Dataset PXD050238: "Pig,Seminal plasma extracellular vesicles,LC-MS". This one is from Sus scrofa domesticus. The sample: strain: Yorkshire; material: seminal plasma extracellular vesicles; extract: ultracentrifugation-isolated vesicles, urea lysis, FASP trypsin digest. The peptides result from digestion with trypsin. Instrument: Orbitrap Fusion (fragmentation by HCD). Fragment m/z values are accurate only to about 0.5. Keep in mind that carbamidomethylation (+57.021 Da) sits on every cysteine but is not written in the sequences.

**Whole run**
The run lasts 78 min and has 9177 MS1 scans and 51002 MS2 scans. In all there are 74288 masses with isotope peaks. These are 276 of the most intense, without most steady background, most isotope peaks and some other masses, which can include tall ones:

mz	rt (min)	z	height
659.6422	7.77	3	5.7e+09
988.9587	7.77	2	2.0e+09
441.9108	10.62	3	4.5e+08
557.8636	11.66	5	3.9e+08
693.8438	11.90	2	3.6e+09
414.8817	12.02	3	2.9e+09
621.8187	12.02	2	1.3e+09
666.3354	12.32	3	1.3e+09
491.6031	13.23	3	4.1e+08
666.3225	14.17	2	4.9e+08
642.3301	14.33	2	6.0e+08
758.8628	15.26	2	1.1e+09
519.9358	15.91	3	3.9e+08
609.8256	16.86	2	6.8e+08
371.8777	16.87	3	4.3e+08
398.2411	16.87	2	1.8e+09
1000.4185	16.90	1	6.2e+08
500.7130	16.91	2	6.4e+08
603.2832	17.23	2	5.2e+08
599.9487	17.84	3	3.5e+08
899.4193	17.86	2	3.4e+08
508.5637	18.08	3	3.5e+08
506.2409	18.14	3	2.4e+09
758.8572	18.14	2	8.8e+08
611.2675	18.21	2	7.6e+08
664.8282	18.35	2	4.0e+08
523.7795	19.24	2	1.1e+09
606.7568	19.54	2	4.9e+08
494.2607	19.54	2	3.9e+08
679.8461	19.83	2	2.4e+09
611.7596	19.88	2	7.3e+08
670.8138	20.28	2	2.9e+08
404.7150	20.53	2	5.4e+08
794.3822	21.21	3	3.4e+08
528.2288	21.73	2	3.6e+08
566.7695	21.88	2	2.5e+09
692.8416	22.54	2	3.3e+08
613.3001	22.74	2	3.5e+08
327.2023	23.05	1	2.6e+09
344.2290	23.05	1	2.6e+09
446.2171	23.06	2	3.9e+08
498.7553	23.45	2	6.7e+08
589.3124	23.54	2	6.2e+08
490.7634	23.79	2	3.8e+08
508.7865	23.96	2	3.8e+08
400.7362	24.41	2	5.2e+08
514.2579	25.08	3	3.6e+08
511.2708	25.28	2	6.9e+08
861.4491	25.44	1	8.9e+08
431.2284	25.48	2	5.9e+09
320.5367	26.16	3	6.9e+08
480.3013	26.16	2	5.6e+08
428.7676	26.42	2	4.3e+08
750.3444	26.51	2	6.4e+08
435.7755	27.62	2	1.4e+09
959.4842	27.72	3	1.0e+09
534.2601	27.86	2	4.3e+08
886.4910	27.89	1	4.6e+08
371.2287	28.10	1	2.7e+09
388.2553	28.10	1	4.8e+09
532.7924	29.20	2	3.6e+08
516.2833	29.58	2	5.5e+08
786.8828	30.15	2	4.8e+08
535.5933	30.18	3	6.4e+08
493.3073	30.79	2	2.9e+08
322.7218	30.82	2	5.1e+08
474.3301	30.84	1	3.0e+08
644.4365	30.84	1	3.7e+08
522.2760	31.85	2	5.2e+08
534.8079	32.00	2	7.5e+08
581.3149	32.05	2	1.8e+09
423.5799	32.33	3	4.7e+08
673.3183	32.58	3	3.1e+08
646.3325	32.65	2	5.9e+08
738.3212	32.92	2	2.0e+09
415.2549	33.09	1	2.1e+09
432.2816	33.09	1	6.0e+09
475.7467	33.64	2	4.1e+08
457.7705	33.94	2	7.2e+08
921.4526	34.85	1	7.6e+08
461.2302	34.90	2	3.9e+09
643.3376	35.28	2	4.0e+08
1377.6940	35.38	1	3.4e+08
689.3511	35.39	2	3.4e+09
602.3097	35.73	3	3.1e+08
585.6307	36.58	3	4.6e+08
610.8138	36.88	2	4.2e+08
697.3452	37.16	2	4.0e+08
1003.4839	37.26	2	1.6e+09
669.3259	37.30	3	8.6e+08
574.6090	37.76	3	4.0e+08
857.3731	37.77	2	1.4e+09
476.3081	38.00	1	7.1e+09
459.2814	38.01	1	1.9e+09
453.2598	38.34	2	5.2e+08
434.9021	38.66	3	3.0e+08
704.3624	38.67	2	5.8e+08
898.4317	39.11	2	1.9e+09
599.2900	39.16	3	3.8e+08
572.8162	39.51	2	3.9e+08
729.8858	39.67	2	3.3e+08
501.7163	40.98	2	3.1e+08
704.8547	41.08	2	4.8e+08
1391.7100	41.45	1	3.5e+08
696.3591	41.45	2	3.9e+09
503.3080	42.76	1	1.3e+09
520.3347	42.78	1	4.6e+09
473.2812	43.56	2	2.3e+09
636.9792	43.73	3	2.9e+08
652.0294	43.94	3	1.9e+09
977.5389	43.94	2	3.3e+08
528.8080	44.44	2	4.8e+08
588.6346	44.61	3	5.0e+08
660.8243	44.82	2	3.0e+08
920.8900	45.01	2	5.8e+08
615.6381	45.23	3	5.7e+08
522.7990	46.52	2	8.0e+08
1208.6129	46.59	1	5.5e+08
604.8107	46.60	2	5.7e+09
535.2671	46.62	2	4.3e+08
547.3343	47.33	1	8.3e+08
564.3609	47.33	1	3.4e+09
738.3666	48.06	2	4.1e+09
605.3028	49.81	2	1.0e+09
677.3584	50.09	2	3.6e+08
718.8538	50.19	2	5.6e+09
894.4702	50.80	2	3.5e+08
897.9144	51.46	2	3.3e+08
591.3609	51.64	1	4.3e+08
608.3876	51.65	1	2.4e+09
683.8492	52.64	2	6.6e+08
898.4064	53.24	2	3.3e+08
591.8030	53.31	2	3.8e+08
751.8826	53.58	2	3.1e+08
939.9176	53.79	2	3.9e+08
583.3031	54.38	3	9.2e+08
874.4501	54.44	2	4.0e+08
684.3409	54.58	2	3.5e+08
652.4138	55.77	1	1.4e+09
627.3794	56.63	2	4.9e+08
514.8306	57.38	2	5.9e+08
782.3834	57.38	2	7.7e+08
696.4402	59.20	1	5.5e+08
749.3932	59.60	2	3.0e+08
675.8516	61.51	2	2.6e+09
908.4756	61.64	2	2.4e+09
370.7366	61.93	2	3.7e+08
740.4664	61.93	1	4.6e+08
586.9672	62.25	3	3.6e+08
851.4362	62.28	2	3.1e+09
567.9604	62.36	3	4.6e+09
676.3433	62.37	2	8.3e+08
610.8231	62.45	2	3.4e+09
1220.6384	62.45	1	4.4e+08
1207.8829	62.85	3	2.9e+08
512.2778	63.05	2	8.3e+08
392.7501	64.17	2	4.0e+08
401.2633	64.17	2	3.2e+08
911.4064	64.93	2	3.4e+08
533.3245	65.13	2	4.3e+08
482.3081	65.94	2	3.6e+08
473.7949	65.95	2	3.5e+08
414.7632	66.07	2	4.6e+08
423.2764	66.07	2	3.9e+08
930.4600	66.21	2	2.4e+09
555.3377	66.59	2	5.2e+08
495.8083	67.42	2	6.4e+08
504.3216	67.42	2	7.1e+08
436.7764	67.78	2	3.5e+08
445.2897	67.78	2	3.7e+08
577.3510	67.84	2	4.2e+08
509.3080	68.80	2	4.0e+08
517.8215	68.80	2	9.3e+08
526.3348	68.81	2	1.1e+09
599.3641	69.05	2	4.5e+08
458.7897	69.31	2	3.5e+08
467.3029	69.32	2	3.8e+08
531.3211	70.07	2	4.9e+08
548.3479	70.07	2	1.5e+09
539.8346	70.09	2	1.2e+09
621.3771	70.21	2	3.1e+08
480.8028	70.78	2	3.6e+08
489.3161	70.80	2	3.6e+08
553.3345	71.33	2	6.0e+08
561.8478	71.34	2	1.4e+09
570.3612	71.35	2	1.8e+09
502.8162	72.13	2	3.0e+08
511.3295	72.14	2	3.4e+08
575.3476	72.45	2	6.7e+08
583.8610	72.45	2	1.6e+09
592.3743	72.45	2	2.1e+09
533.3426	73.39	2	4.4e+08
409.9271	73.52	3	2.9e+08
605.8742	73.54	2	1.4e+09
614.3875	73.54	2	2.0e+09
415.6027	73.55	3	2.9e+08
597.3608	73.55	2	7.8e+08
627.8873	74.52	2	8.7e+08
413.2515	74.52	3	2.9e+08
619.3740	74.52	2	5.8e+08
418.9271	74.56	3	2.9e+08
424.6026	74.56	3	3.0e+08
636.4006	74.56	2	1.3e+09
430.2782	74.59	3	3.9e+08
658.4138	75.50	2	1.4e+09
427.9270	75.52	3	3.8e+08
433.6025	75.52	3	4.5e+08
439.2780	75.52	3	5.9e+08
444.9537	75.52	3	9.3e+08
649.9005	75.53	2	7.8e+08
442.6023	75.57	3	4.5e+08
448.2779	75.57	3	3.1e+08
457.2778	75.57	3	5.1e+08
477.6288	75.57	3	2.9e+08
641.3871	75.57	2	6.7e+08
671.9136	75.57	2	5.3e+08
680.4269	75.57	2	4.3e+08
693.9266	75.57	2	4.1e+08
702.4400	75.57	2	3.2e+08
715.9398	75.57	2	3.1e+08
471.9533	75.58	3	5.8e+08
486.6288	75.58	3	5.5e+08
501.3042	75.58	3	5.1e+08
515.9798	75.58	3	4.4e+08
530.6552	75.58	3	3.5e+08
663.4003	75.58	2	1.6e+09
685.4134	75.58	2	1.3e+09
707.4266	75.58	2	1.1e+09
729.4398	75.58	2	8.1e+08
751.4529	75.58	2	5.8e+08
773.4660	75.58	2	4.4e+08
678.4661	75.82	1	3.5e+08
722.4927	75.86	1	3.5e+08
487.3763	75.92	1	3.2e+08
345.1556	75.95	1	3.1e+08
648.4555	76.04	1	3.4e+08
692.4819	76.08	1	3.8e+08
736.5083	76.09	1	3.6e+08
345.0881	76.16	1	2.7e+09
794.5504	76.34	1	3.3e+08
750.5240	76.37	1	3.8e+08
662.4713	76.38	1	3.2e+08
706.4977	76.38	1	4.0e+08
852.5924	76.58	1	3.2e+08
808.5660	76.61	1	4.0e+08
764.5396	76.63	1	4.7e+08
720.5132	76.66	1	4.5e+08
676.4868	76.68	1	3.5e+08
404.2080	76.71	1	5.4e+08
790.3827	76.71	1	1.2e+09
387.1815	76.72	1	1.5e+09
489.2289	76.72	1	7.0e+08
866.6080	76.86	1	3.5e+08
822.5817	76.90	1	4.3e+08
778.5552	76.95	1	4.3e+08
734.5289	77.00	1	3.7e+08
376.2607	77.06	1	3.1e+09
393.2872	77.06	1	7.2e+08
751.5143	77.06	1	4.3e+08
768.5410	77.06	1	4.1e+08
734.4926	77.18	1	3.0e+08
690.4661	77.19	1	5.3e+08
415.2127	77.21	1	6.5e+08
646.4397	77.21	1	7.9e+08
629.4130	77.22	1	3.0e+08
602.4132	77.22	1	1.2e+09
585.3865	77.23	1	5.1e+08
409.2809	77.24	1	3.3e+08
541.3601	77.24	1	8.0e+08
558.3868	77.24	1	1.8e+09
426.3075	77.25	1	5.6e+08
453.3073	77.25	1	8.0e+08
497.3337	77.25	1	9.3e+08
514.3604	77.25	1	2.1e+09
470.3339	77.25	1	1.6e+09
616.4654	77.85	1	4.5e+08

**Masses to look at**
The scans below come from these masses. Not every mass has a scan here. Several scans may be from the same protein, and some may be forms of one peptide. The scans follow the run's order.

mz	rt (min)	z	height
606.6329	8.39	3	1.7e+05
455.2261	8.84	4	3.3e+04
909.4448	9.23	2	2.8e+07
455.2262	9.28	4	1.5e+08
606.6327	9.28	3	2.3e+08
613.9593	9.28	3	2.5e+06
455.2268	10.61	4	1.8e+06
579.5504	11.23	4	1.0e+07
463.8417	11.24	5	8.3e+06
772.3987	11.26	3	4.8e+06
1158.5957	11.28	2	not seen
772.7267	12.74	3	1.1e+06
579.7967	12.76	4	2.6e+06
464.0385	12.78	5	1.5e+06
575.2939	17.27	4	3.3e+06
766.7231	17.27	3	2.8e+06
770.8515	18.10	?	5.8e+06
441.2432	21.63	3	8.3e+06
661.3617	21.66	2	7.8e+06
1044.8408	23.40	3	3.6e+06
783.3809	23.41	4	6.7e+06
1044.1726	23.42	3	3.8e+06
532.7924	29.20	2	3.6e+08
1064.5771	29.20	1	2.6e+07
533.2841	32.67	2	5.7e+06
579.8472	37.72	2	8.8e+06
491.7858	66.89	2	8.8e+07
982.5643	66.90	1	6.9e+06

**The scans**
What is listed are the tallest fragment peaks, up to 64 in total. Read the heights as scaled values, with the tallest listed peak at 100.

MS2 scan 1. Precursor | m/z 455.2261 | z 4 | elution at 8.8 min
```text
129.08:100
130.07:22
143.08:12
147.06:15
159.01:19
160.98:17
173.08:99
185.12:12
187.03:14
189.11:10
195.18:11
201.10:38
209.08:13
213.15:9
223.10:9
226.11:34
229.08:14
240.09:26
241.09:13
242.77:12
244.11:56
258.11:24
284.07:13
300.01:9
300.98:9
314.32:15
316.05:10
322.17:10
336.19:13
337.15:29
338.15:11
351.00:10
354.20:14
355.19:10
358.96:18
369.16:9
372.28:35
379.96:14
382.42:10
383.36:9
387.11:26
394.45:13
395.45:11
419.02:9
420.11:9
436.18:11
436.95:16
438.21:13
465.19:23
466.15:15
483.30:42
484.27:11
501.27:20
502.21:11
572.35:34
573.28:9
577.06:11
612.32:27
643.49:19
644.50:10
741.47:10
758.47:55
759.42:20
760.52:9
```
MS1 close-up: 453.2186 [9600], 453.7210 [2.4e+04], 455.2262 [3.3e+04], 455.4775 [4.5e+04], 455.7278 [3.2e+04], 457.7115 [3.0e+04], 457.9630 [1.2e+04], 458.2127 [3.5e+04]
Matches:
* ENKEEETSIDAAEKPK (confident, 99%)
From: Monocarboxylate transporter 1 (SMCT1, B2CZF5)
Assignments: y1-H2O 129.08 | y1 147.06 | y2-H2O or b2-H2O 226.11 | y2 or b2 244.11 | y3 372.28 | y8 2+ 436.18 | y4 or b4 501.27 | y5 572.35 | y5 M+1 573.28 | b5-H2O 612.32 | y6 643.49 | y6 M+1 644.50 | y7 758.47

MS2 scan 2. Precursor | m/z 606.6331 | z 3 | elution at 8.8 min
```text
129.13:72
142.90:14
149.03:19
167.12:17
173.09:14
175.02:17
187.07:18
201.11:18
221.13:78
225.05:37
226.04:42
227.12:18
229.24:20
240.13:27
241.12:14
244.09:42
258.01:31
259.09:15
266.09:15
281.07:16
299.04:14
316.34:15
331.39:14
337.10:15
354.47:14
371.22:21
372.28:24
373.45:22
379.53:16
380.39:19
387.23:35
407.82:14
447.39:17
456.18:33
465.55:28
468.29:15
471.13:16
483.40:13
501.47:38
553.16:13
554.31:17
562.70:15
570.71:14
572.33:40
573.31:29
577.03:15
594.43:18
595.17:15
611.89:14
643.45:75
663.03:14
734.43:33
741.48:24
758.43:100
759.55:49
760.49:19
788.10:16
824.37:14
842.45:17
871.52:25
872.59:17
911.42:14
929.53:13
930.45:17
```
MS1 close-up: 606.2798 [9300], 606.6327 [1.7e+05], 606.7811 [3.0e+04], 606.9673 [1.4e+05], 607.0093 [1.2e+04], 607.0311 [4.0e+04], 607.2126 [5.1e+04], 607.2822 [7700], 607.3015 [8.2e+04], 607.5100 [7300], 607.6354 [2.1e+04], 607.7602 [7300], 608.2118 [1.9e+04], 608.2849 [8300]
The same neutral mass as scan 1, in a different charge state and at about the same time. Recurring here: scan 1's y3, y5, y6 and y7.
Matches:
* ENKEEETSIDAAEKPK (confident, 99%)
From: Monocarboxylate transporter 1 (SMCT1, B2CZF5)
Assignments: y1-H2O 129.13 | b2 244.09 | y3 372.28 | b6 2+ 380.39 | y4 501.47 | y5 572.33 | y11 2+ 595.17 | y6 643.45 | y7 758.43 | y7 M+1 759.55 | y14 2+ or b14 2+ 788.10 | y8 871.52 | y8 M+1 872.59

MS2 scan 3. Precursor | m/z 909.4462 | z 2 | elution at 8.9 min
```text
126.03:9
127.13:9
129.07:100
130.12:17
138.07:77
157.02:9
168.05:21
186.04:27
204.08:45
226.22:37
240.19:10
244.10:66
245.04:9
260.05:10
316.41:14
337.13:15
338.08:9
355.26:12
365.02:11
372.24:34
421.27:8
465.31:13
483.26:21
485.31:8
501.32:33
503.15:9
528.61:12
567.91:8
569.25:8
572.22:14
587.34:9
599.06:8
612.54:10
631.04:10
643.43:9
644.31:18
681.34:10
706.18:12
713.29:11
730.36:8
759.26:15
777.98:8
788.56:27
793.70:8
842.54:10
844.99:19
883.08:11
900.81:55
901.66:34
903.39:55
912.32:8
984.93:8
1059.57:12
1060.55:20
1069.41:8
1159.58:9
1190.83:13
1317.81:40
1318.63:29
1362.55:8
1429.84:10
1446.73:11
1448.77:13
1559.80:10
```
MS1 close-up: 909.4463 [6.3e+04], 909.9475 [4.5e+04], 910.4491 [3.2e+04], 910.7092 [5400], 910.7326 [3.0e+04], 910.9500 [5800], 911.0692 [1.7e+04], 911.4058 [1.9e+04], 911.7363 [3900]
Matches:
* ENKEEETSIDAAEKPK (confident, 99%)
From: Monocarboxylate transporter 1 (SMCT1, B2CZF5)
Assignments: y1-H2O 129.07 | y2-H2O or b2-H2O 226.22 | y2 or b2 244.10 | b3-NH3 or y3-NH3 355.26 | y3 or b3 372.24 | b4-H2O or y4-H2O 483.26 | y4 or b4 501.32 | y5 572.22 | y6 643.43 | b6 759.26 | b7-H2O 842.54 | y15 2+ 844.99 | p-H2O 2+ 900.81 | y10 1059.57 | b9 1060.55 | y12 1317.81 | y12 M+1 1318.63 | y13 or b13 1446.73

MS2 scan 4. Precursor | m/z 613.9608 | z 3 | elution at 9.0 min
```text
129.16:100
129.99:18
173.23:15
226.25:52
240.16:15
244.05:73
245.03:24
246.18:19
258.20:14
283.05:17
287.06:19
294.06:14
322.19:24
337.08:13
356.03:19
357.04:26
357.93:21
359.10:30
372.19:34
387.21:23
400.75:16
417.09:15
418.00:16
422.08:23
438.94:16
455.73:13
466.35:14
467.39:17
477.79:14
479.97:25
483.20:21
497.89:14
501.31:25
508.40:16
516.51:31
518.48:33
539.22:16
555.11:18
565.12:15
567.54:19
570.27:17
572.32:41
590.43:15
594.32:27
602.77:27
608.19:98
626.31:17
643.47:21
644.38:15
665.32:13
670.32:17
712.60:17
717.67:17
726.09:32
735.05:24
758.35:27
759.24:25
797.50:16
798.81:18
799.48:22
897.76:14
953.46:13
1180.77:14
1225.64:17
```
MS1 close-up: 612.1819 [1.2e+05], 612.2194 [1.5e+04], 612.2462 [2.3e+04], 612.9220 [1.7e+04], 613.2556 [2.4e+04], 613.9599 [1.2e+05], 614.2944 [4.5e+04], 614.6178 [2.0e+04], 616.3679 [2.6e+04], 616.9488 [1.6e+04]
Compared with scan 2, the neutral mass is about 21.98 Da heavier. Shared peaks include scan 2's y4, y5, y6 and y7.
Matches:
* ENKEEETSIDAAEKPK plus a sodium ion in place of a proton (+21.982 Da), site not determined (probable, 90%)
From: Monocarboxylate transporter 1 (SMCT1, B2CZF5)
Assignments: y1-H2O 129.16 | b2 or y2 244.05 | y6 2+ 322.19 | b3 or y3 372.19 | y9 2+ 479.97 | b4-H2O or y4-H2O 483.20 | y4 501.31 | y5 572.32 | b10-H2O 2+ 590.43 | p-H2O 3+ 608.19 | y6 643.47 | y12 2+ or b12 2+ 670.32 | y13 2+ or b13 2+ 735.05 | y7 758.35 | b14 2+ or y14 2+ 798.81

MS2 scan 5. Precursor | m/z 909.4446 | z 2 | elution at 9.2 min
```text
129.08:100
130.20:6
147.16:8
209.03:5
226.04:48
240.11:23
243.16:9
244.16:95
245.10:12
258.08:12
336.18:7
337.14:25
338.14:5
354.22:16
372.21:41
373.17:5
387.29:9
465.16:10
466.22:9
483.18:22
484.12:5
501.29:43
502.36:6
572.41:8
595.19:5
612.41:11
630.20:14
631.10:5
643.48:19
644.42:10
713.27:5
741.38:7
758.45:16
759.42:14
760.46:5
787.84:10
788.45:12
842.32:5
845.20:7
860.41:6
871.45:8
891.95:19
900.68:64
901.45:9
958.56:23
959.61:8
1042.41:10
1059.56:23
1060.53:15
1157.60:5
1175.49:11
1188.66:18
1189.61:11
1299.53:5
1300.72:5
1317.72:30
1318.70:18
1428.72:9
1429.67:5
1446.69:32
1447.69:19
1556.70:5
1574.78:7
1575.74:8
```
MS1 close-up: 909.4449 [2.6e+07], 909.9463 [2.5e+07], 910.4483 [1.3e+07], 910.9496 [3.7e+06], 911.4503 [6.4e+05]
Same neutral mass as scan 1, in a different charge state and at about the same time. Shared peaks include that scan's y1, y5, y6 and y7.
Matches:
* ENKEEETSIDAAEKPK (confident, 99%)
From: Monocarboxylate transporter 1 (SMCT1, B2CZF5)
Assignments: y1-H2O 129.08 | y1 147.16 | b2-H2O 226.04 | b2 or y2 244.16 | b3-H2O 354.22 | b3 or y3 372.21 | b4-H2O 483.18 | b4 or y4 501.29 | y5 572.41 | b5-H2O 612.41 | b5 630.20 | b5 M+1 631.10 | y6 643.48 | y6 M+1 644.42 | y7 758.45 | y14 2+ or b14 2+ 787.84 | b7-H2O 842.32 | y15 2+ 845.20 | b7 860.41 | y8 871.45 | p-H2O 2+ 900.68 | y9 958.56 | y9 M+1 959.61 | y10 1059.56 | b9 1060.53 | b10-H2O 1157.60 | b10 1175.49 | y11 1188.66 | y11 M+1 1189.61 | b12-H2O 1299.53 | y12 1317.72 | y12 M+1 1318.70 | y13-H2O or b13-H2O 1428.72 | y13 1446.69 | y13 M+1 1447.69

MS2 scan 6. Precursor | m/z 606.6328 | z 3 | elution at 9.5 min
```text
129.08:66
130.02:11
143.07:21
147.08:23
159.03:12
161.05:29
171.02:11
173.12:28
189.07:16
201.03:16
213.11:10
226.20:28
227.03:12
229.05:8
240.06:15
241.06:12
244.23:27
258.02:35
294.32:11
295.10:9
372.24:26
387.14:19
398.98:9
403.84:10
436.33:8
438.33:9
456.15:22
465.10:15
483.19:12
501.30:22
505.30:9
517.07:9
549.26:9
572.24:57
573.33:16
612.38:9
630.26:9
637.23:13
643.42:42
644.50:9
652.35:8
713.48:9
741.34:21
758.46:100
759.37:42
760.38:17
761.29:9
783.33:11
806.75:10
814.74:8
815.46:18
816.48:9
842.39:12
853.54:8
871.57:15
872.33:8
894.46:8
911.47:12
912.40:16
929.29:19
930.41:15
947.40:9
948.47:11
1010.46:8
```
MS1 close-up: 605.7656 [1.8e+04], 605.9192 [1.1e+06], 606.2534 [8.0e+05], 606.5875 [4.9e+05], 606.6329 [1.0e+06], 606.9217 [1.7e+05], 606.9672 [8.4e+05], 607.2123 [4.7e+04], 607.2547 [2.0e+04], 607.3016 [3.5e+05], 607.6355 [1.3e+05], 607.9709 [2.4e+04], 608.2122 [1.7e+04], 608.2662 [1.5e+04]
Same precursor as scan 2. Recurring here: that scan's y5, y6, y7 and y8.
Matches:
* ENKEEETSIDAAEKPK (confident, 99%)
From: Monocarboxylate transporter 1 (SMCT1, B2CZF5)
Assignments: y1-H2O 129.08 | y1 147.08 | y2-H2O or b2-H2O 226.20 | y2 244.23 | b3 or y3 372.24 | y8 2+ 436.33 | b4 or y4 501.30 | y5 572.24 | y5 M+1 573.33 | b5 630.26 | y6 643.42 | y6 M+1 644.50 | b6-H2O or y7-NH3 741.34 | y7 758.46 | b7-H2O 842.39 | y8-H2O 853.54 | y8 871.57 | b8 947.40

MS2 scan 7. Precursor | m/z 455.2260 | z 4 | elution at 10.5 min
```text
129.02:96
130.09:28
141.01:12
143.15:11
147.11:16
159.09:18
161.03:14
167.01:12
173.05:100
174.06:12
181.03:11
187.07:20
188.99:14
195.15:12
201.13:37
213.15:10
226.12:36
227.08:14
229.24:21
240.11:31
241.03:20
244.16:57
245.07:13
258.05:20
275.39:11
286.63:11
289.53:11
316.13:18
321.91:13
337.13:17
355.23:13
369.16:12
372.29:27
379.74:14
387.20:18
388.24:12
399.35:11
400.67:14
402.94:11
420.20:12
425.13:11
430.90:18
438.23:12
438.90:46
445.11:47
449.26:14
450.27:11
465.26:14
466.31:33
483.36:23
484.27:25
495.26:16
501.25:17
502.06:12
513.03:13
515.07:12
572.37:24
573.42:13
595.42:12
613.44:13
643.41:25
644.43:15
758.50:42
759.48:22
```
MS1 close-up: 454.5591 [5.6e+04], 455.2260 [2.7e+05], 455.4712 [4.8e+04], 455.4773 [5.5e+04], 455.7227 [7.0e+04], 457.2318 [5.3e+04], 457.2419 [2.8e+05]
The same neutral mass as scan 5, at another charge. The peaks in common include that scan's y1, y5, y6 and y7.
Matches:
* ENKEEETSIDAAEKPK (confident, 99%)
From: Monocarboxylate transporter 1 (SMCT1, B2CZF5)
Assignments: y1 147.11 | b2-H2O or y2-H2O 226.12 | y2 or b2 244.16 | b3-NH3 or y3-NH3 355.23 | y3 372.29 | b7 2+ 430.90 | b4-NH3 or y4-NH3 484.27 | b4 or y4 501.25 | y5 572.37 | y6 643.41 | y7 758.50 | y7 M+1 759.48

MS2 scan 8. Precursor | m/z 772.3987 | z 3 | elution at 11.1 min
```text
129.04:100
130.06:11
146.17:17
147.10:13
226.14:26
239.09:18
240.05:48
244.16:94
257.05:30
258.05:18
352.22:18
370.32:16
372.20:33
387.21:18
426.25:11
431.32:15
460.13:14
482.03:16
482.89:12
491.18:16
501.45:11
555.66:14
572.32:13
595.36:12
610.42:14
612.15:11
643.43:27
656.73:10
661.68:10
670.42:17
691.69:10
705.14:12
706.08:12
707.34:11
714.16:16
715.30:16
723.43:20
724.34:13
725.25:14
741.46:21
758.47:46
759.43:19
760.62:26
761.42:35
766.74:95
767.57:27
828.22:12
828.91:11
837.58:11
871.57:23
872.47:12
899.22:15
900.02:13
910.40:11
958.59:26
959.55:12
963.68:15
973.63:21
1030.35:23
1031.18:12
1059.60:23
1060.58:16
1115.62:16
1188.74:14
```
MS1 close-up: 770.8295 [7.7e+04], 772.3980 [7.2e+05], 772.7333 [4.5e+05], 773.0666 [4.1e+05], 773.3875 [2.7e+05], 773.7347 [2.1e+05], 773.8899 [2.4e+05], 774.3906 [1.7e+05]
Relative to scan 3, the neutral mass is about 497.30 Da heavier. Shared peaks include that scan's y5, y6 and y10.
Matches:
* QQIKENKEEETSIDAAEKPK (confident, 99%)
From: Monocarboxylate transporter 1 (SMCT1, B2CZF5)
Assignments: b2 2+ or y1-H2O 129.04 | b2-NH3 240.05 | y2 244.16 | b3-H2O 352.22 | b3 370.32 | y3 372.20 | y4 501.45 | y5 572.32 | b5-NH3 610.42 | y6 643.43 | b11-H2O 2+ 670.42 | b6 741.46 | y7 758.47 | y7 M+1 759.43 | p-H2O 3+ 766.74 | y8 871.57 | y9 958.59 | y9 M+1 959.55 | b17-H2O 2+ 963.68 | y17 2+ 973.63 | y18 2+ 1030.35 | y10 1059.60 | y10 M+1 1060.58 | y11 1188.74

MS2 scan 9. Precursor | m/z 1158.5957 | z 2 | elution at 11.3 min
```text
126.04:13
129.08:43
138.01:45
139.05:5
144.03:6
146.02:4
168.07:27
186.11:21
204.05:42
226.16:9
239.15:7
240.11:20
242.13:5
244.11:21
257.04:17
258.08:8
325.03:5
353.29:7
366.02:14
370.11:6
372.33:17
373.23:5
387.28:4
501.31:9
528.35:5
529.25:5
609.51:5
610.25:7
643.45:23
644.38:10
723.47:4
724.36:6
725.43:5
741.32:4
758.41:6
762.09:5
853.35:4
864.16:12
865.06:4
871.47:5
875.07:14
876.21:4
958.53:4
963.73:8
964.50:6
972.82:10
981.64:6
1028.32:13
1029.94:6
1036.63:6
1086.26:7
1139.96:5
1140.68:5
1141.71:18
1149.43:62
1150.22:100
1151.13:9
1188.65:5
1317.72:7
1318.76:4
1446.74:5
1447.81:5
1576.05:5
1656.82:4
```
Matches:
* QQIKENKEEETSIDAAEKPK selected as M+1 (confident, 99%)
From: Monocarboxylate transporter 1 (SMCT1, B2CZF5)
Assignments: y1-H2O 129.08 | y2-H2O 226.16 | b2-H2O 239.15 | b2-NH3 240.11 | y2 244.11 | b2 257.04 | b3-NH3 353.29 | b3 370.11 | y3 372.33 | y3 M+1 373.23 | y4 501.31 | b5-H2O 609.51 | b5-NH3 610.25 | y6 643.45 | y6 M+1 644.38 | b6-H2O 723.47 | b6-NH3 724.36 | y7 758.41 | y8-H2O 853.35 | y8 871.47 | y9 958.53 | b17 2+ 972.82 | b8-NH3 981.64 | y18 2+ 1029.94 | p-H2O 2+ 1149.43 | y11 1188.65 | y12 1317.72 | y12 M+1 1318.76 | y13 1446.74 | y13 M+1 1447.81

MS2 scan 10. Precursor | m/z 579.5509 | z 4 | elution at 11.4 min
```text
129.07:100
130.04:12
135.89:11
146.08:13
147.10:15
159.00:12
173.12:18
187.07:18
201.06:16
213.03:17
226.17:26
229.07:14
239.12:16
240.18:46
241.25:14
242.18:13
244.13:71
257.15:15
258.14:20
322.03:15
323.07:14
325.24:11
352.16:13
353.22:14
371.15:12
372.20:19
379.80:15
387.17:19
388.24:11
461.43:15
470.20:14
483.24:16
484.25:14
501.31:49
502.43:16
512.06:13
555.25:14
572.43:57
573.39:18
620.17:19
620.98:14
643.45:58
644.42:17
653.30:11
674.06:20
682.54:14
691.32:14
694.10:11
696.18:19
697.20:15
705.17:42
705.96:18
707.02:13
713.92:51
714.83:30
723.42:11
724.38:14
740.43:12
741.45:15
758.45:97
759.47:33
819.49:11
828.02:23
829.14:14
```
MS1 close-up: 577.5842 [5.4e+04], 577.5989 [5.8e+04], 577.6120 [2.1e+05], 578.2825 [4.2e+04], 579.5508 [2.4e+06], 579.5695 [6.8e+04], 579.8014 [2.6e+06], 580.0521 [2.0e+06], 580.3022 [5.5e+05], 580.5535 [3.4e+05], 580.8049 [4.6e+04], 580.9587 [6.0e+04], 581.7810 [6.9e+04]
The same neutral mass as scan 8, in a different charge state and at about the same time. Recurring here: that scan's b6, y2, y3, y4, y5, y6 and y7.
Matches:
* QQIKENKEEETSIDAAEKPK (confident, 99%)
From: Monocarboxylate transporter 1 (SMCT1, B2CZF5)
Assignments: y1-H2O or b2 2+ 129.07 | y1 147.10 | y2-H2O 226.17 | a2 229.07 | b2-H2O 239.12 | y2 244.13 | b2 257.15 | b3-NH3 353.22 | y3 372.20 | y4-H2O or y13 3+ 483.24 | y4 501.31 | y4 M+1 502.43 | y5 572.43 | y5 M+1 573.39 | y6 643.45 | y6 M+1 644.42 | b12-H2O 2+ 713.92 | y7-H2O 740.43 | b6 741.45 | y7 758.45 | y7 M+1 759.47

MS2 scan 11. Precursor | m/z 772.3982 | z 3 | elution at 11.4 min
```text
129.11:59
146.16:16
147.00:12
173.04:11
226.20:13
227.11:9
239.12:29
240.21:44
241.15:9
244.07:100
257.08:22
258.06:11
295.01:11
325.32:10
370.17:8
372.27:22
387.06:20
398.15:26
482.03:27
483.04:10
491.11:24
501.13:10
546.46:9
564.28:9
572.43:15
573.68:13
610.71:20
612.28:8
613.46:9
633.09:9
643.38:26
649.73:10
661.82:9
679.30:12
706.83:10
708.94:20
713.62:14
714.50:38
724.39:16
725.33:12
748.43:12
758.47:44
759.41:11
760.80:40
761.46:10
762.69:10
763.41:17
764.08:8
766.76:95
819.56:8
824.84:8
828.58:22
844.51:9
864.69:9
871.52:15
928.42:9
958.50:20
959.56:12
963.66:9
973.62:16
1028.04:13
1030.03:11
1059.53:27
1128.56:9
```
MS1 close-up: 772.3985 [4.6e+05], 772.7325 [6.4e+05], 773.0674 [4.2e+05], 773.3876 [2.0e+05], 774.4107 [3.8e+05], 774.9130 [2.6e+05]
Same precursor as scan 8 and at about the same time. Recurring here: that scan's y5, y6, y7, y8, y9, y10, y17 2+ and y18 2+.
Matches:
* QQIKENKEEETSIDAAEKPK (confident, 99%)
From: Monocarboxylate transporter 1 (SMCT1, B2CZF5)
Assignments: y1-H2O 129.11 | y2-H2O 226.20 | b2-H2O 239.12 | y2 244.07 | b2 257.08 | b3 370.17 | y3 372.27 | y5 572.43 | y6 643.38 | b11 2+ 679.30 | y7 758.47 | y7 M+1 759.41 | p-H2O 3+ 766.76 | y8 871.52 | y9 958.50 | y9 M+1 959.56 | y17 2+ 973.62 | y18 2+ 1030.03 | y10 1059.53

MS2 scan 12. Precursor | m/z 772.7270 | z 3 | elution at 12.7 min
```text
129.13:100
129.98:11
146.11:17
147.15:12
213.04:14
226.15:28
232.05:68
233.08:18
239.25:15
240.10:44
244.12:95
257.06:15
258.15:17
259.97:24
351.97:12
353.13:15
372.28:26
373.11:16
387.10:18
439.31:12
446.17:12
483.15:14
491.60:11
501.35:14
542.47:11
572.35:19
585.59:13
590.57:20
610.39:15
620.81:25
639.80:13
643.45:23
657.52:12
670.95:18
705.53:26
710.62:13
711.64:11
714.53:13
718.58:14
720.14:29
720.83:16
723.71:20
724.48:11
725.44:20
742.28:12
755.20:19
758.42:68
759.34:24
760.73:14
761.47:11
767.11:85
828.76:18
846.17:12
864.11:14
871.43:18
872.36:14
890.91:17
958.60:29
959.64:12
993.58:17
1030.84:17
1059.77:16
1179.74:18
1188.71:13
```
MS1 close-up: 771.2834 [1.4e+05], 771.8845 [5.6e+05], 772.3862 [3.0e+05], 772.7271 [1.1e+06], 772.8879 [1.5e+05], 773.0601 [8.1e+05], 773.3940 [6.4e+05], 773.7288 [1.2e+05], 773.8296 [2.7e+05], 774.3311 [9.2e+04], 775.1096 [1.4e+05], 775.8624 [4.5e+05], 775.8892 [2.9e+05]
Compared with scan 10, the neutral mass is about 0.98 Da heavier. Recurring here: that scan's b2, y2, y3, y4, y5, y6 and y7.
Matches:
* QQIKEN[+0.9840]KEEETSIDAAEKPK (probable, 95%)
From: Monocarboxylate transporter 1 (SMCT1, B2CZF5)
Assignments: y1-H2O 129.13 | y2-H2O 226.15 | b2-NH3 240.10 | y2 244.12 | b2 257.06 | b3-NH3 353.13 | y3 372.28 | y4 501.35 | y5 572.35 | b5-NH3 610.39 | y6 643.45 | b11-H2O 2+ 670.95 | b12 2+ or y13 2+ 723.71 | b6-NH3 725.44 | b6 742.28 | y7 758.42 | y7 M+1 759.34 | p-H2O 3+ 767.11 | b15-H2O 2+ 864.11 | y8 871.43 | y9 958.60 | y9 M+1 959.64 | y18 2+ 1030.84 | y10 1059.77 | y11 1188.71

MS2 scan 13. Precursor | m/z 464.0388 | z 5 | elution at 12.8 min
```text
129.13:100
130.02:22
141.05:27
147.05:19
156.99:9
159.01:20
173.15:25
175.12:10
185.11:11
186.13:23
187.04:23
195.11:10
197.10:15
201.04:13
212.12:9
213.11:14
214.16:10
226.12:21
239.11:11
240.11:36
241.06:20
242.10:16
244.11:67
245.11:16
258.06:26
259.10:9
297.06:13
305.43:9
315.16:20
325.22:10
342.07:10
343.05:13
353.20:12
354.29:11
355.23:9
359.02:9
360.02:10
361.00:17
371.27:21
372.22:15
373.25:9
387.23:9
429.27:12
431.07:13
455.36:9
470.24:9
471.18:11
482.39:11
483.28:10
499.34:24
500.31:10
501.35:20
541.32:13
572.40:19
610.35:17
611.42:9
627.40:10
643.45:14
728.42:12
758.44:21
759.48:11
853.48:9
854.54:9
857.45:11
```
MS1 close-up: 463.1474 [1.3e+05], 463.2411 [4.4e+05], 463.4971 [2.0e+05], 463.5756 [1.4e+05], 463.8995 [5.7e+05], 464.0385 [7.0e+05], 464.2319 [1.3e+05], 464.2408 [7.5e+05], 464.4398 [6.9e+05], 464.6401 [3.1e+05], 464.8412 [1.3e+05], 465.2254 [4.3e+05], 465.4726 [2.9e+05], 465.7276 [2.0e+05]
Matches:
* QQIKEN[+0.9840]KEEETSIDAAEKPK (possible, 40%)
* QQ[+0.9840]IKENKEEETSIDAAEKPK (unlikely, 35%)
* Q[+0.9840]QIKENKEEETSIDAAEKPK (unlikely, 15%)
From: Monocarboxylate transporter 1 (SMCT1, B2CZF5)
Assignments for the leading candidate: y1-H2O 129.13 | y1 147.05 | y2-H2O 226.12 | b2-H2O 239.11 | b2-NH3 240.11 | y2 244.11 | b3-NH3 353.20 | y4 501.35 | y5 572.40 | b5-NH3 610.35 | b5-NH3 M+1 611.42 | b5 627.40 | y6 643.45 | y7 758.44 | y7 M+1 759.48 | b7-NH3 or y8-H2O 853.48

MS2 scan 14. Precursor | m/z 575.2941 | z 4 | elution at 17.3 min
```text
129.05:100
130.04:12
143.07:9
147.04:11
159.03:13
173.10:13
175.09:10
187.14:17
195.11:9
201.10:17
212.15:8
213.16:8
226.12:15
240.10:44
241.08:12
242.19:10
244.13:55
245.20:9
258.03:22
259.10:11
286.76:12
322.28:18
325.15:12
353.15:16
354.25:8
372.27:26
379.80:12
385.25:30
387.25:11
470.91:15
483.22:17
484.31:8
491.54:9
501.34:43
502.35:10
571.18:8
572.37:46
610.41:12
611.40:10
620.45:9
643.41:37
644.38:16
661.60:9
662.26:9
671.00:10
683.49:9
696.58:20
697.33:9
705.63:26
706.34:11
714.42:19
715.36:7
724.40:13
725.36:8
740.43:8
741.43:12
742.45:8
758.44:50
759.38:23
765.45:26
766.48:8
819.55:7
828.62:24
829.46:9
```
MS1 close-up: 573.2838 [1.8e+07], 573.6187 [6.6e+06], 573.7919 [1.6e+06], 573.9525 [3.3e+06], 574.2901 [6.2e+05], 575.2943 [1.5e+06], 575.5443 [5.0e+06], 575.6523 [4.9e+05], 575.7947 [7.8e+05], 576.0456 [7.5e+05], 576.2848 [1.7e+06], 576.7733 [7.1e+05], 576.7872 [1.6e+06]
Against scan 11, this peptide measures about 17.03 Da lighter. Shared peaks include scan 11's y2, y3, y5, y6 and y7. Shifted by that mass, divided by the ion's charge: that scan's b2 to 240.10, b3 to 353.15, b11 2+ to 671.00.
Matches:
* [-17.0265]-QQIKENKEEETSIDAAEKPK (confident, 99%)
From: Monocarboxylate transporter 1 (SMCT1, B2CZF5)
Assignments: y1-H2O 129.05 | y1 147.04 | a2 212.15 | y2-H2O 226.12 | b2 240.10 | y2 244.13 | b3 353.15 | y3 372.27 | y4 501.34 | y4 M+1 502.35 | p-H2O 4+ 571.18 | y5 572.37 | b5 610.41 | b10 2+ 620.45 | y6 643.41 | y6 M+1 644.38 | b11 2+ 671.00 | b6-H2O 706.34 | b12 2+ 714.42 | b6 724.40 | b6 M+1 725.36 | y7-H2O 740.43 | y7-NH3 741.43 | y7 758.44 | y7 M+1 759.38 | b14-H2O 2+ 819.55 | b14 2+ 828.62

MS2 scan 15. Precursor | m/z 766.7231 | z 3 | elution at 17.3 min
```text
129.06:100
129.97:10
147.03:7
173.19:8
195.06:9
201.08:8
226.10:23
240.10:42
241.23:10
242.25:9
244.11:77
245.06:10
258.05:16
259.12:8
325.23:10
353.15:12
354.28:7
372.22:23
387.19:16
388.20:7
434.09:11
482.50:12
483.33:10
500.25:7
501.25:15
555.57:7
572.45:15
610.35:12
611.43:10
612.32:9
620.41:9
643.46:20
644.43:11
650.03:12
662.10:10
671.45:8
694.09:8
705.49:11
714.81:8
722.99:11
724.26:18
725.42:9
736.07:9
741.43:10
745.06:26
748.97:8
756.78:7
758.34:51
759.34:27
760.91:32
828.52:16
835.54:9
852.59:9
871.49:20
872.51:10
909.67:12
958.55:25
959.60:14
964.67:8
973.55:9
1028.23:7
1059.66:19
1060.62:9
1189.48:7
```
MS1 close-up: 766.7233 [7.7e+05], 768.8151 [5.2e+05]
Same neutral mass as scan 14, at another charge and at about the same time. Recurring here: that scan's b14 2+, y1, y2, y3, y4, y5, y6 and y7.
Matches:
* [-17.0265]-QQIKENKEEETSIDAAEKPK (confident, 99%)
From: Monocarboxylate transporter 1 (SMCT1, B2CZF5)
Assignments: y1-H2O 129.06 | y1 147.03 | y2-H2O 226.10 | b2 240.10 | y2 244.11 | a3 325.23 | b3 353.15 | y3 372.22 | y4 501.25 | y5 572.45 | b5 610.35 | b10 2+ 620.41 | y6 643.46 | b12-H2O 2+ 705.49 | b12 2+ or y13-H2O 2+ 714.81 | b6 or y13 2+ 724.26 | y7-NH3 741.43 | y7 758.34 | y7 M+1 759.34 | p-H2O 3+ 760.91 | b14 2+ 828.52 | b7 852.59 | y8 871.49 | y8 M+1 872.51 | y16 2+ 909.67 | y9 958.55 | y9 M+1 959.60 | y17 2+ 973.55 | b18 2+ 1028.23 | y10 1059.66 | y10 M+1 1060.62

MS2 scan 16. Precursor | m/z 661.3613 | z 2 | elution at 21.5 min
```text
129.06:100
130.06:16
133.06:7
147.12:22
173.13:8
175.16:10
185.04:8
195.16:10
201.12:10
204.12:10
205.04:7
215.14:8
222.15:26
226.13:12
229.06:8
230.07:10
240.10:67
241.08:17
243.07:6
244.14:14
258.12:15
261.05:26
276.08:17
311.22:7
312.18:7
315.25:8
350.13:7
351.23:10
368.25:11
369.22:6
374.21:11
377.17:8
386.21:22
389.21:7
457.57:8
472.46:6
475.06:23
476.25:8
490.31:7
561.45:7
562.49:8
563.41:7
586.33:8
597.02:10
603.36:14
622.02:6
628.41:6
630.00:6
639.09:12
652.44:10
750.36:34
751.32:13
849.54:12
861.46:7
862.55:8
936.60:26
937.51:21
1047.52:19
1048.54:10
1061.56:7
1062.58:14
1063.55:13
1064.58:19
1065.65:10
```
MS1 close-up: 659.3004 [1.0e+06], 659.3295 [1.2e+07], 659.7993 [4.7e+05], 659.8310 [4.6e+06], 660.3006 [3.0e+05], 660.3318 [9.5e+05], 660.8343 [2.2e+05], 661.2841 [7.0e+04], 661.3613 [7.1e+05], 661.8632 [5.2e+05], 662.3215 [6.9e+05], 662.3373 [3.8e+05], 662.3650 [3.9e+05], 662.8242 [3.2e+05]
Matches:
* EKQSVFQTLNK (confident, 99%)
From: Monocarboxylate transporter 1 (SMCT1, B2CZF5)
Assignments: y1-H2O 129.06 | y1 147.12 | a2 230.07 | b2-H2O 240.10 | y2-H2O 243.07 | y2-NH3 244.14 | b2 258.12 | y2 261.05 | b3-H2O 368.25 | y3 374.21 | b3 386.21 | y5-NH3 586.33 | y10 2+ 597.02 | y5 603.36 | p-H2O 2+ 652.44 | y6 750.36 | y6 M+1 751.32 | y7 849.54 | y8 936.60 | y9-NH3 1047.52 | y9-NH3 M+1 1048.54 | b9 1061.56 | y9 1064.58 | y9 M+1 1065.65

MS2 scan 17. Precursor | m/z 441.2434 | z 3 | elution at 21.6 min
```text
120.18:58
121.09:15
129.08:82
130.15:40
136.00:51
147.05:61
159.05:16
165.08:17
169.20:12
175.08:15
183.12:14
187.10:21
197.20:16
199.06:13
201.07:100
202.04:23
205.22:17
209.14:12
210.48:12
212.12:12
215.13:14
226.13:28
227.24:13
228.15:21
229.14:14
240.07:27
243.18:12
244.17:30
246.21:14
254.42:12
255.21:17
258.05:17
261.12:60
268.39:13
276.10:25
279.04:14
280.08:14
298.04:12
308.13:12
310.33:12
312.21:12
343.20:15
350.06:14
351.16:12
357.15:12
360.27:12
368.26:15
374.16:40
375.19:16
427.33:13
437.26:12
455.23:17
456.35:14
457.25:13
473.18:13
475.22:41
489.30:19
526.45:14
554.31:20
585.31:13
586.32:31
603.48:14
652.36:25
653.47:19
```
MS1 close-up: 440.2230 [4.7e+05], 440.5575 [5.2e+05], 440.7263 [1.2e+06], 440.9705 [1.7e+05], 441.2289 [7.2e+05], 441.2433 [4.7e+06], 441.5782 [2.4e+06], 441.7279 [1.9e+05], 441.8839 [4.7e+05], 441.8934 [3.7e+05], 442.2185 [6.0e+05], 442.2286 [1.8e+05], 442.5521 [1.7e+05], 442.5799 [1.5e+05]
The same neutral mass as scan 16, in a different charge state and at about the same time. The peaks in common include scan 16's b2, y1, y2 and y3.
Matches:
* EKQSVFQTLNK (confident, 99%)
From: Monocarboxylate transporter 1 (SMCT1, B2CZF5)
Assignments: imm. F 120.18 | y1-H2O 129.08 | y1 147.05 | b2-H2O 240.07 | b2 258.05 | y2 261.12 | y3-NH3 357.15 | b6 2+ 360.27 | y3 374.16 | b4 473.18 | y4 475.22

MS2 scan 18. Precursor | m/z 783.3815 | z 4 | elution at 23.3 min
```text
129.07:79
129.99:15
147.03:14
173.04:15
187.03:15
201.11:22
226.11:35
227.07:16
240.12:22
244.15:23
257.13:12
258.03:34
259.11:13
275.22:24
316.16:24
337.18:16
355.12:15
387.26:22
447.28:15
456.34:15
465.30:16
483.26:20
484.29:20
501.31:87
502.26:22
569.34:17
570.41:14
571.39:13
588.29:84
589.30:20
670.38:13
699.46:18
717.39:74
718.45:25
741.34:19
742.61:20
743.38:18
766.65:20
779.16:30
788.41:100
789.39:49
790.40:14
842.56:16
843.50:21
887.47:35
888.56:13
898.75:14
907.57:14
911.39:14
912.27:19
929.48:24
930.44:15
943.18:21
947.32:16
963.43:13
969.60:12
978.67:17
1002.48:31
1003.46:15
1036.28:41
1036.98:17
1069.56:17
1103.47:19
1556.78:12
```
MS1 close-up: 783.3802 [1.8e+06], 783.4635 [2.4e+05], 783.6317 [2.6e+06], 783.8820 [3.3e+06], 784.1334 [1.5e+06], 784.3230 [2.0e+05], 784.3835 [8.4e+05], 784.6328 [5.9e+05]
Matches:
* ENKEEETSIDAAEKPKEVTDVAESPEQK (confident, 99%)
From: Monocarboxylate transporter 1 (SMCT1, B2CZF5)
Assignments: y1-H2O 129.07 | y1 147.03 | b2-H2O 226.11 | b2 244.15 | y2-H2O 257.13 | y2 275.22 | b3-NH3 355.12 | y3-NH3 387.26 | b4-H2O or y4-H2O 483.26 | b4-NH3 or y4-NH3 484.29 | y4 or b4 501.31 | y5 588.29 | y5 M+1 589.30 | y6-H2O 699.46 | y6 717.39 | y6 M+1 718.45 | b6-H2O 741.34 | y7 788.41 | y7 M+1 789.39 | y8 887.47 | y8 M+1 888.56 | y16 2+ 907.57 | b8-H2O 929.48 | y17 2+ 943.18 | y26 3+ 963.43 | y18-H2O 2+ 969.60 | y18 2+ 978.67 | y9 1002.48 | y9 M+1 1003.46 | y19 2+ 1036.28 | y10 1103.47 | y14 1556.78

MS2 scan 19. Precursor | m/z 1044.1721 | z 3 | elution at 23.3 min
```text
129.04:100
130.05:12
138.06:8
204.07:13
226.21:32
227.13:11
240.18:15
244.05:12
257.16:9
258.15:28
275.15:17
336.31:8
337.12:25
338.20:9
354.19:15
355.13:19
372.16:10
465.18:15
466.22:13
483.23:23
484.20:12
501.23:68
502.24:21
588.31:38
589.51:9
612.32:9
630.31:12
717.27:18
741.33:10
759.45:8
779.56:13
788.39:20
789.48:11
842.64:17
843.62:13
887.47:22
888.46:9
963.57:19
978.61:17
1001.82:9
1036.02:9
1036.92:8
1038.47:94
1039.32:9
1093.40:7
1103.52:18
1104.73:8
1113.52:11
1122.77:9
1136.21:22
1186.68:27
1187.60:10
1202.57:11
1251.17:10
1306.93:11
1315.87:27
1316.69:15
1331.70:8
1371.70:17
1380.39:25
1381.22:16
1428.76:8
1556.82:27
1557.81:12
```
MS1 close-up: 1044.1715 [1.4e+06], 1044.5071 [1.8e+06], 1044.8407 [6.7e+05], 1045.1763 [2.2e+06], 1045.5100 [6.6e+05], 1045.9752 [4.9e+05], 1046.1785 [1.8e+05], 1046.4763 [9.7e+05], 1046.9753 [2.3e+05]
The same neutral mass as scan 18, in a different charge state and at about the same time. The peaks in common include that scan's y5, y6, y7, y8, y10, y14, y18 2+ and y19 2+.
Matches:
* ENKEEETSIDAAEKPKEVTDVAESPEQK (confident, 99%)
From: Monocarboxylate transporter 1 (SMCT1, B2CZF5)
Assignments: y1-H2O 129.04 | y2 2+ 138.06 | b2-H2O 226.21 | b2 244.05 | y2-H2O 257.16 | y2-NH3 258.15 | y2 275.15 | b3-H2O 354.19 | b3-NH3 355.13 | b3 372.16 | b4-H2O or y4-H2O 483.23 | y4 or b4 501.23 | y5 588.31 | y5 M+1 589.51 | b5-H2O 612.32 | b5 630.31 | y6 717.27 | b6-H2O 741.33 | b6 759.45 | y7 788.39 | y7 M+1 789.48 | y8 887.47 | y8 M+1 888.46 | y18 2+ 978.61 | y19 2+ 1036.02 | p-H2O 3+ 1038.47 | y10 1103.52 | b20-H2O 2+ 1113.52 | b20 2+ 1122.77 | y21 2+ 1136.21 | y22 2+ 1186.68 | y11 1202.57 | y23 2+ 1251.17 | y24 2+ or b24 2+ 1315.87 | y12 1331.70 | y25 2+ 1380.39 | y14 1556.82 | y14 M+1 1557.81

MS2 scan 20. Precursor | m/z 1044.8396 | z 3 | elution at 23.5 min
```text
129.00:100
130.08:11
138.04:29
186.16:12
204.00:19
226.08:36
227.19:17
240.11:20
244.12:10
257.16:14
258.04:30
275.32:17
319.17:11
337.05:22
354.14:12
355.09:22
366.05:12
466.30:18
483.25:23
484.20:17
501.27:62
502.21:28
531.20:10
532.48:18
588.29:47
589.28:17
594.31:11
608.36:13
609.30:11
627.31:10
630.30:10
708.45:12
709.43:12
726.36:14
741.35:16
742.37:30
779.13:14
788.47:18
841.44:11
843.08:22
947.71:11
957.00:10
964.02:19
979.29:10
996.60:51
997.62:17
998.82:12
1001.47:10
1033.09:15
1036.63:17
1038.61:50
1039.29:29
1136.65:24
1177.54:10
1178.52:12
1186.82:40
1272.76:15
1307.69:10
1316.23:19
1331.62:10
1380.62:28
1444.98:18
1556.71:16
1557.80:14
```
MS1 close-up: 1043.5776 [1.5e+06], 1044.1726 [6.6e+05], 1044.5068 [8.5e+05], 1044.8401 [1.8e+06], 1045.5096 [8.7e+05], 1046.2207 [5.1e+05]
Matches:
* ENKEEETSIDAAEKPKEVTDVAESPEQK selected as M+2 (confident, 98%)
From: Monocarboxylate transporter 1 (SMCT1, B2CZF5)
Assignments: y1-H2O 129.00 | b2-H2O 226.08 | b2 244.12 | y2-H2O 257.16 | y2 275.32 | b3-H2O 354.14 | b3-NH3 355.09 | b4-H2O or y4-H2O 483.25 | y4 or b4 501.27 | y5 588.29 | y5 M+1 589.28 | b5 630.30 | b6-H2O 741.35 | b6-NH3 742.37 | y14 2+ or b14-H2O 2+ 779.13 | y7 788.47 | y15 2+ 843.08 | y27 3+ 1001.47 | p-H2O 3+ 1038.61 | y22 2+ 1186.82 | y12 1331.62 | y25 2+ 1380.62 | y14 1556.71 | y14 M+1 1557.80

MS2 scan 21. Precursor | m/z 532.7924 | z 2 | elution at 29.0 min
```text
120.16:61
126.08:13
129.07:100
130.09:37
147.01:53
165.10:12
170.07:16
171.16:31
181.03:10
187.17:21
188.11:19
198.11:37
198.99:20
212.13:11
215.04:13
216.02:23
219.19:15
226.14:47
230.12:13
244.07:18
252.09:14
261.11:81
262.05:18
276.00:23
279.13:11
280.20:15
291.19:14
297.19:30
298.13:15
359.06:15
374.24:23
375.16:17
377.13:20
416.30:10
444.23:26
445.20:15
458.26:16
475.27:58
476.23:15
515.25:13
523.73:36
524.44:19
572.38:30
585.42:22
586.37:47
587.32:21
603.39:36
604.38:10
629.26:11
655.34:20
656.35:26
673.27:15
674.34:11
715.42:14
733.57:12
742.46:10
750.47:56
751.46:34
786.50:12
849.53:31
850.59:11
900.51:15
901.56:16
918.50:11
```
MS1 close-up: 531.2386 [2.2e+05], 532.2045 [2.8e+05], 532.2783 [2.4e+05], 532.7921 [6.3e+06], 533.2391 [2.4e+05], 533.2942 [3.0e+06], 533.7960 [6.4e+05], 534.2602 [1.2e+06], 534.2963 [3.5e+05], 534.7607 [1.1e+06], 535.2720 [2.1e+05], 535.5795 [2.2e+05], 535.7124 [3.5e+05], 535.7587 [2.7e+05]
Against scan 16, this peptide measures about 257.14 Da lighter. Shared peaks include that scan's y1, y2, y3, y5, y6 and y7.
Matches:
* QSVFQTLNK (confident, 99%)
From: Monocarboxylate transporter 1 (SMCT1, B2CZF5)
Assignments: imm. F 120.16 | y1-H2O 129.07 | y1 147.01 | b2-H2O 198.11 | b2 216.02 | y2-NH3 244.07 | y2 261.11 | b3-H2O 297.19 | y3 374.24 | b4-H2O 444.23 | y4-NH3 458.26 | y4 475.27 | y4 M+1 476.23 | p-H2O 2+ 523.73 | y5 603.39 | y5 M+1 604.38 | b6-H2O 673.27 | y6 750.47 | y6 M+1 751.46 | b7-H2O 786.50 | y7 849.53 | y7 M+1 850.59 | b8-H2O 900.51 | b8 918.50

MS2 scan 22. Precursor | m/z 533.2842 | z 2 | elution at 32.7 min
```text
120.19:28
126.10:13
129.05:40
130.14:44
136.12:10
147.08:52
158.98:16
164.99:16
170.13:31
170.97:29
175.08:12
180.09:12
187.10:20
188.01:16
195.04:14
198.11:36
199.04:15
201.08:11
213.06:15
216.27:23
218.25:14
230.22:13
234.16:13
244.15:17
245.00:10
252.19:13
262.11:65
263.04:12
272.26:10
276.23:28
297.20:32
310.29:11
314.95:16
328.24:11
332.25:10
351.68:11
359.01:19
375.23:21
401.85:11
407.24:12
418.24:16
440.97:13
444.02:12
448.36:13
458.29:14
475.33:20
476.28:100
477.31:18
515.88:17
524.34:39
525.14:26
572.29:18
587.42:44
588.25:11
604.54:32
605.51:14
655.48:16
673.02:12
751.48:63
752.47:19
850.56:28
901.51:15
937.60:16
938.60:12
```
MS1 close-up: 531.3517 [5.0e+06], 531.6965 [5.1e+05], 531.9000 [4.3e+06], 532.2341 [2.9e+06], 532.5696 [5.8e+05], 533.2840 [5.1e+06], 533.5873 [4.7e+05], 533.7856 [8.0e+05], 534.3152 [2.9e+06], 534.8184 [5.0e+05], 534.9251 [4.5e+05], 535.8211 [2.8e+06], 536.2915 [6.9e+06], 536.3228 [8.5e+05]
Matches:
* QSVFQTLN[+0.9840]K (confident, 99%)
From: Monocarboxylate transporter 1 (SMCT1, B2CZF5)
Assignments: imm. F 120.19 | y1-H2O 129.05 | y1 147.08 | b2-H2O 198.11 | b2 216.27 | y2-H2O 244.15 | y2 262.11 | b3-H2O 297.20 | y3 375.23 | y4-H2O 458.29 | y4 476.28 | y4 M+1 477.31 | p-H2O 2+ 524.34 | b5-H2O 572.29 | y5 604.54 | y5 M+1 605.51 | y6 751.48 | y6 M+1 752.47 | y7 850.56 | b8-H2O 901.51 | y8 937.60 | y8 M+1 938.60

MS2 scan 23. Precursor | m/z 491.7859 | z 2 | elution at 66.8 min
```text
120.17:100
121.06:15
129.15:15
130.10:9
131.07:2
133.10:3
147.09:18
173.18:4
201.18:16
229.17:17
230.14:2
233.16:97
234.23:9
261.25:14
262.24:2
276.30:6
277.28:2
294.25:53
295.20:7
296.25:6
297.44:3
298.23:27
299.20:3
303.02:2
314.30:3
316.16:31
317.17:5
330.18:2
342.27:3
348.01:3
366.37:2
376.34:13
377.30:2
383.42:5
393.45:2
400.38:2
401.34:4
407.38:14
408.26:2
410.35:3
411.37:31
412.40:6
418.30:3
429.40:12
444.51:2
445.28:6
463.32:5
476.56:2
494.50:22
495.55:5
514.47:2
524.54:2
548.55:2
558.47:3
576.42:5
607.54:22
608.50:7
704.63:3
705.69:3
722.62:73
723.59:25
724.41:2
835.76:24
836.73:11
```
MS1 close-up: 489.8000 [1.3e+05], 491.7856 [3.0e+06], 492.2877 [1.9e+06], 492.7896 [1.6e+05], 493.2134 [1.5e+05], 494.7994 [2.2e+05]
Matches:
* FLDLSLFK (confident, 99%)
From: Monocarboxylate transporter 1 (SMCT1, B2CZF5)
Assignments: y1-H2O 129.15 | y1 147.09 | a2 233.16 | b2 261.25 | y2-H2O 276.30 | y2 294.25 | b3 376.34 | b3 M+1 377.30 | y3 407.38 | y3 M+1 408.26 | y4 494.50 | y4 M+1 495.55 | b5-H2O 558.47 | b5 576.42 | y5 607.54 | y5 M+1 608.50 | y6-H2O 704.63 | y6 722.62 | y6 M+1 723.59 | y7 835.76

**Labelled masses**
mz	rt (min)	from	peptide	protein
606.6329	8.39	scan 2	ENKEEETSIDAAEKPK	SMCT1
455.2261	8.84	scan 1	ENKEEETSIDAAEKPK	SMCT1
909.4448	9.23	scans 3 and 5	ENKEEETSIDAAEKPK	SMCT1
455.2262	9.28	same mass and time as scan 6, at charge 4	ENKEEETSIDAAEKPK	SMCT1
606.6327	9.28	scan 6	ENKEEETSIDAAEKPK	SMCT1
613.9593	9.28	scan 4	ENKEEETSIDAAEKPK with a sodium ion in place of a proton (+21.982 Da) (unlocalised)	SMCT1
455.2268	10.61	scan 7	ENKEEETSIDAAEKPK	SMCT1
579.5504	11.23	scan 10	QQIKENKEEETSIDAAEKPK	SMCT1
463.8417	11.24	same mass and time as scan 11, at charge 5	QQIKENKEEETSIDAAEKPK	SMCT1
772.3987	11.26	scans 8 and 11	QQIKENKEEETSIDAAEKPK	SMCT1
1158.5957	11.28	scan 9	QQIKENKEEETSIDAAEKPK selected as M+1	SMCT1
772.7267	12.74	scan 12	QQIKEN[+0.9840]KEEETSIDAAEKPK	SMCT1
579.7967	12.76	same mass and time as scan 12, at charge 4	QQIKEN[+0.9840]KEEETSIDAAEKPK	SMCT1
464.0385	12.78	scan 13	QQIKEN[+0.9840]KEEETSIDAAEKPK (site uncertain)	SMCT1
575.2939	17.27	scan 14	[-17.0265]-QQIKENKEEETSIDAAEKPK	SMCT1
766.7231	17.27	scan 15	[-17.0265]-QQIKENKEEETSIDAAEKPK	SMCT1
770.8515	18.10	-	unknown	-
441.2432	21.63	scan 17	EKQSVFQTLNK	SMCT1
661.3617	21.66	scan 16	EKQSVFQTLNK	SMCT1
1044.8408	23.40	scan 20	ENKEEETSIDAAEKPKEVTDVAESPEQK selected as M+2	SMCT1
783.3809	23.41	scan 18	ENKEEETSIDAAEKPKEVTDVAESPEQK	SMCT1
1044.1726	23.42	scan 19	ENKEEETSIDAAEKPKEVTDVAESPEQK	SMCT1
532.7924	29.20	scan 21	QSVFQTLNK	SMCT1
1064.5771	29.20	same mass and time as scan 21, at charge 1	QSVFQTLNK	SMCT1
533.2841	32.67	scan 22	QSVFQTLN[+0.9840]K	SMCT1
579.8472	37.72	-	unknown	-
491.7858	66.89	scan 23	FLDLSLFK	SMCT1
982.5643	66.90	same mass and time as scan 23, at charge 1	FLDLSLFK	SMCT1

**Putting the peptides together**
- Scans 1, 2, 3, 4, 5, 6, 7, 8, 9, 10, 11, 12, 13, 14, 15, 16, 17, 18, 19, 20, 21, 22 and 23: 6 peptides of Monocarboxylate transporter 1 (SMCT1, B2CZF5). These scans cover residues 241-259 and 457-488 of its 501 residues.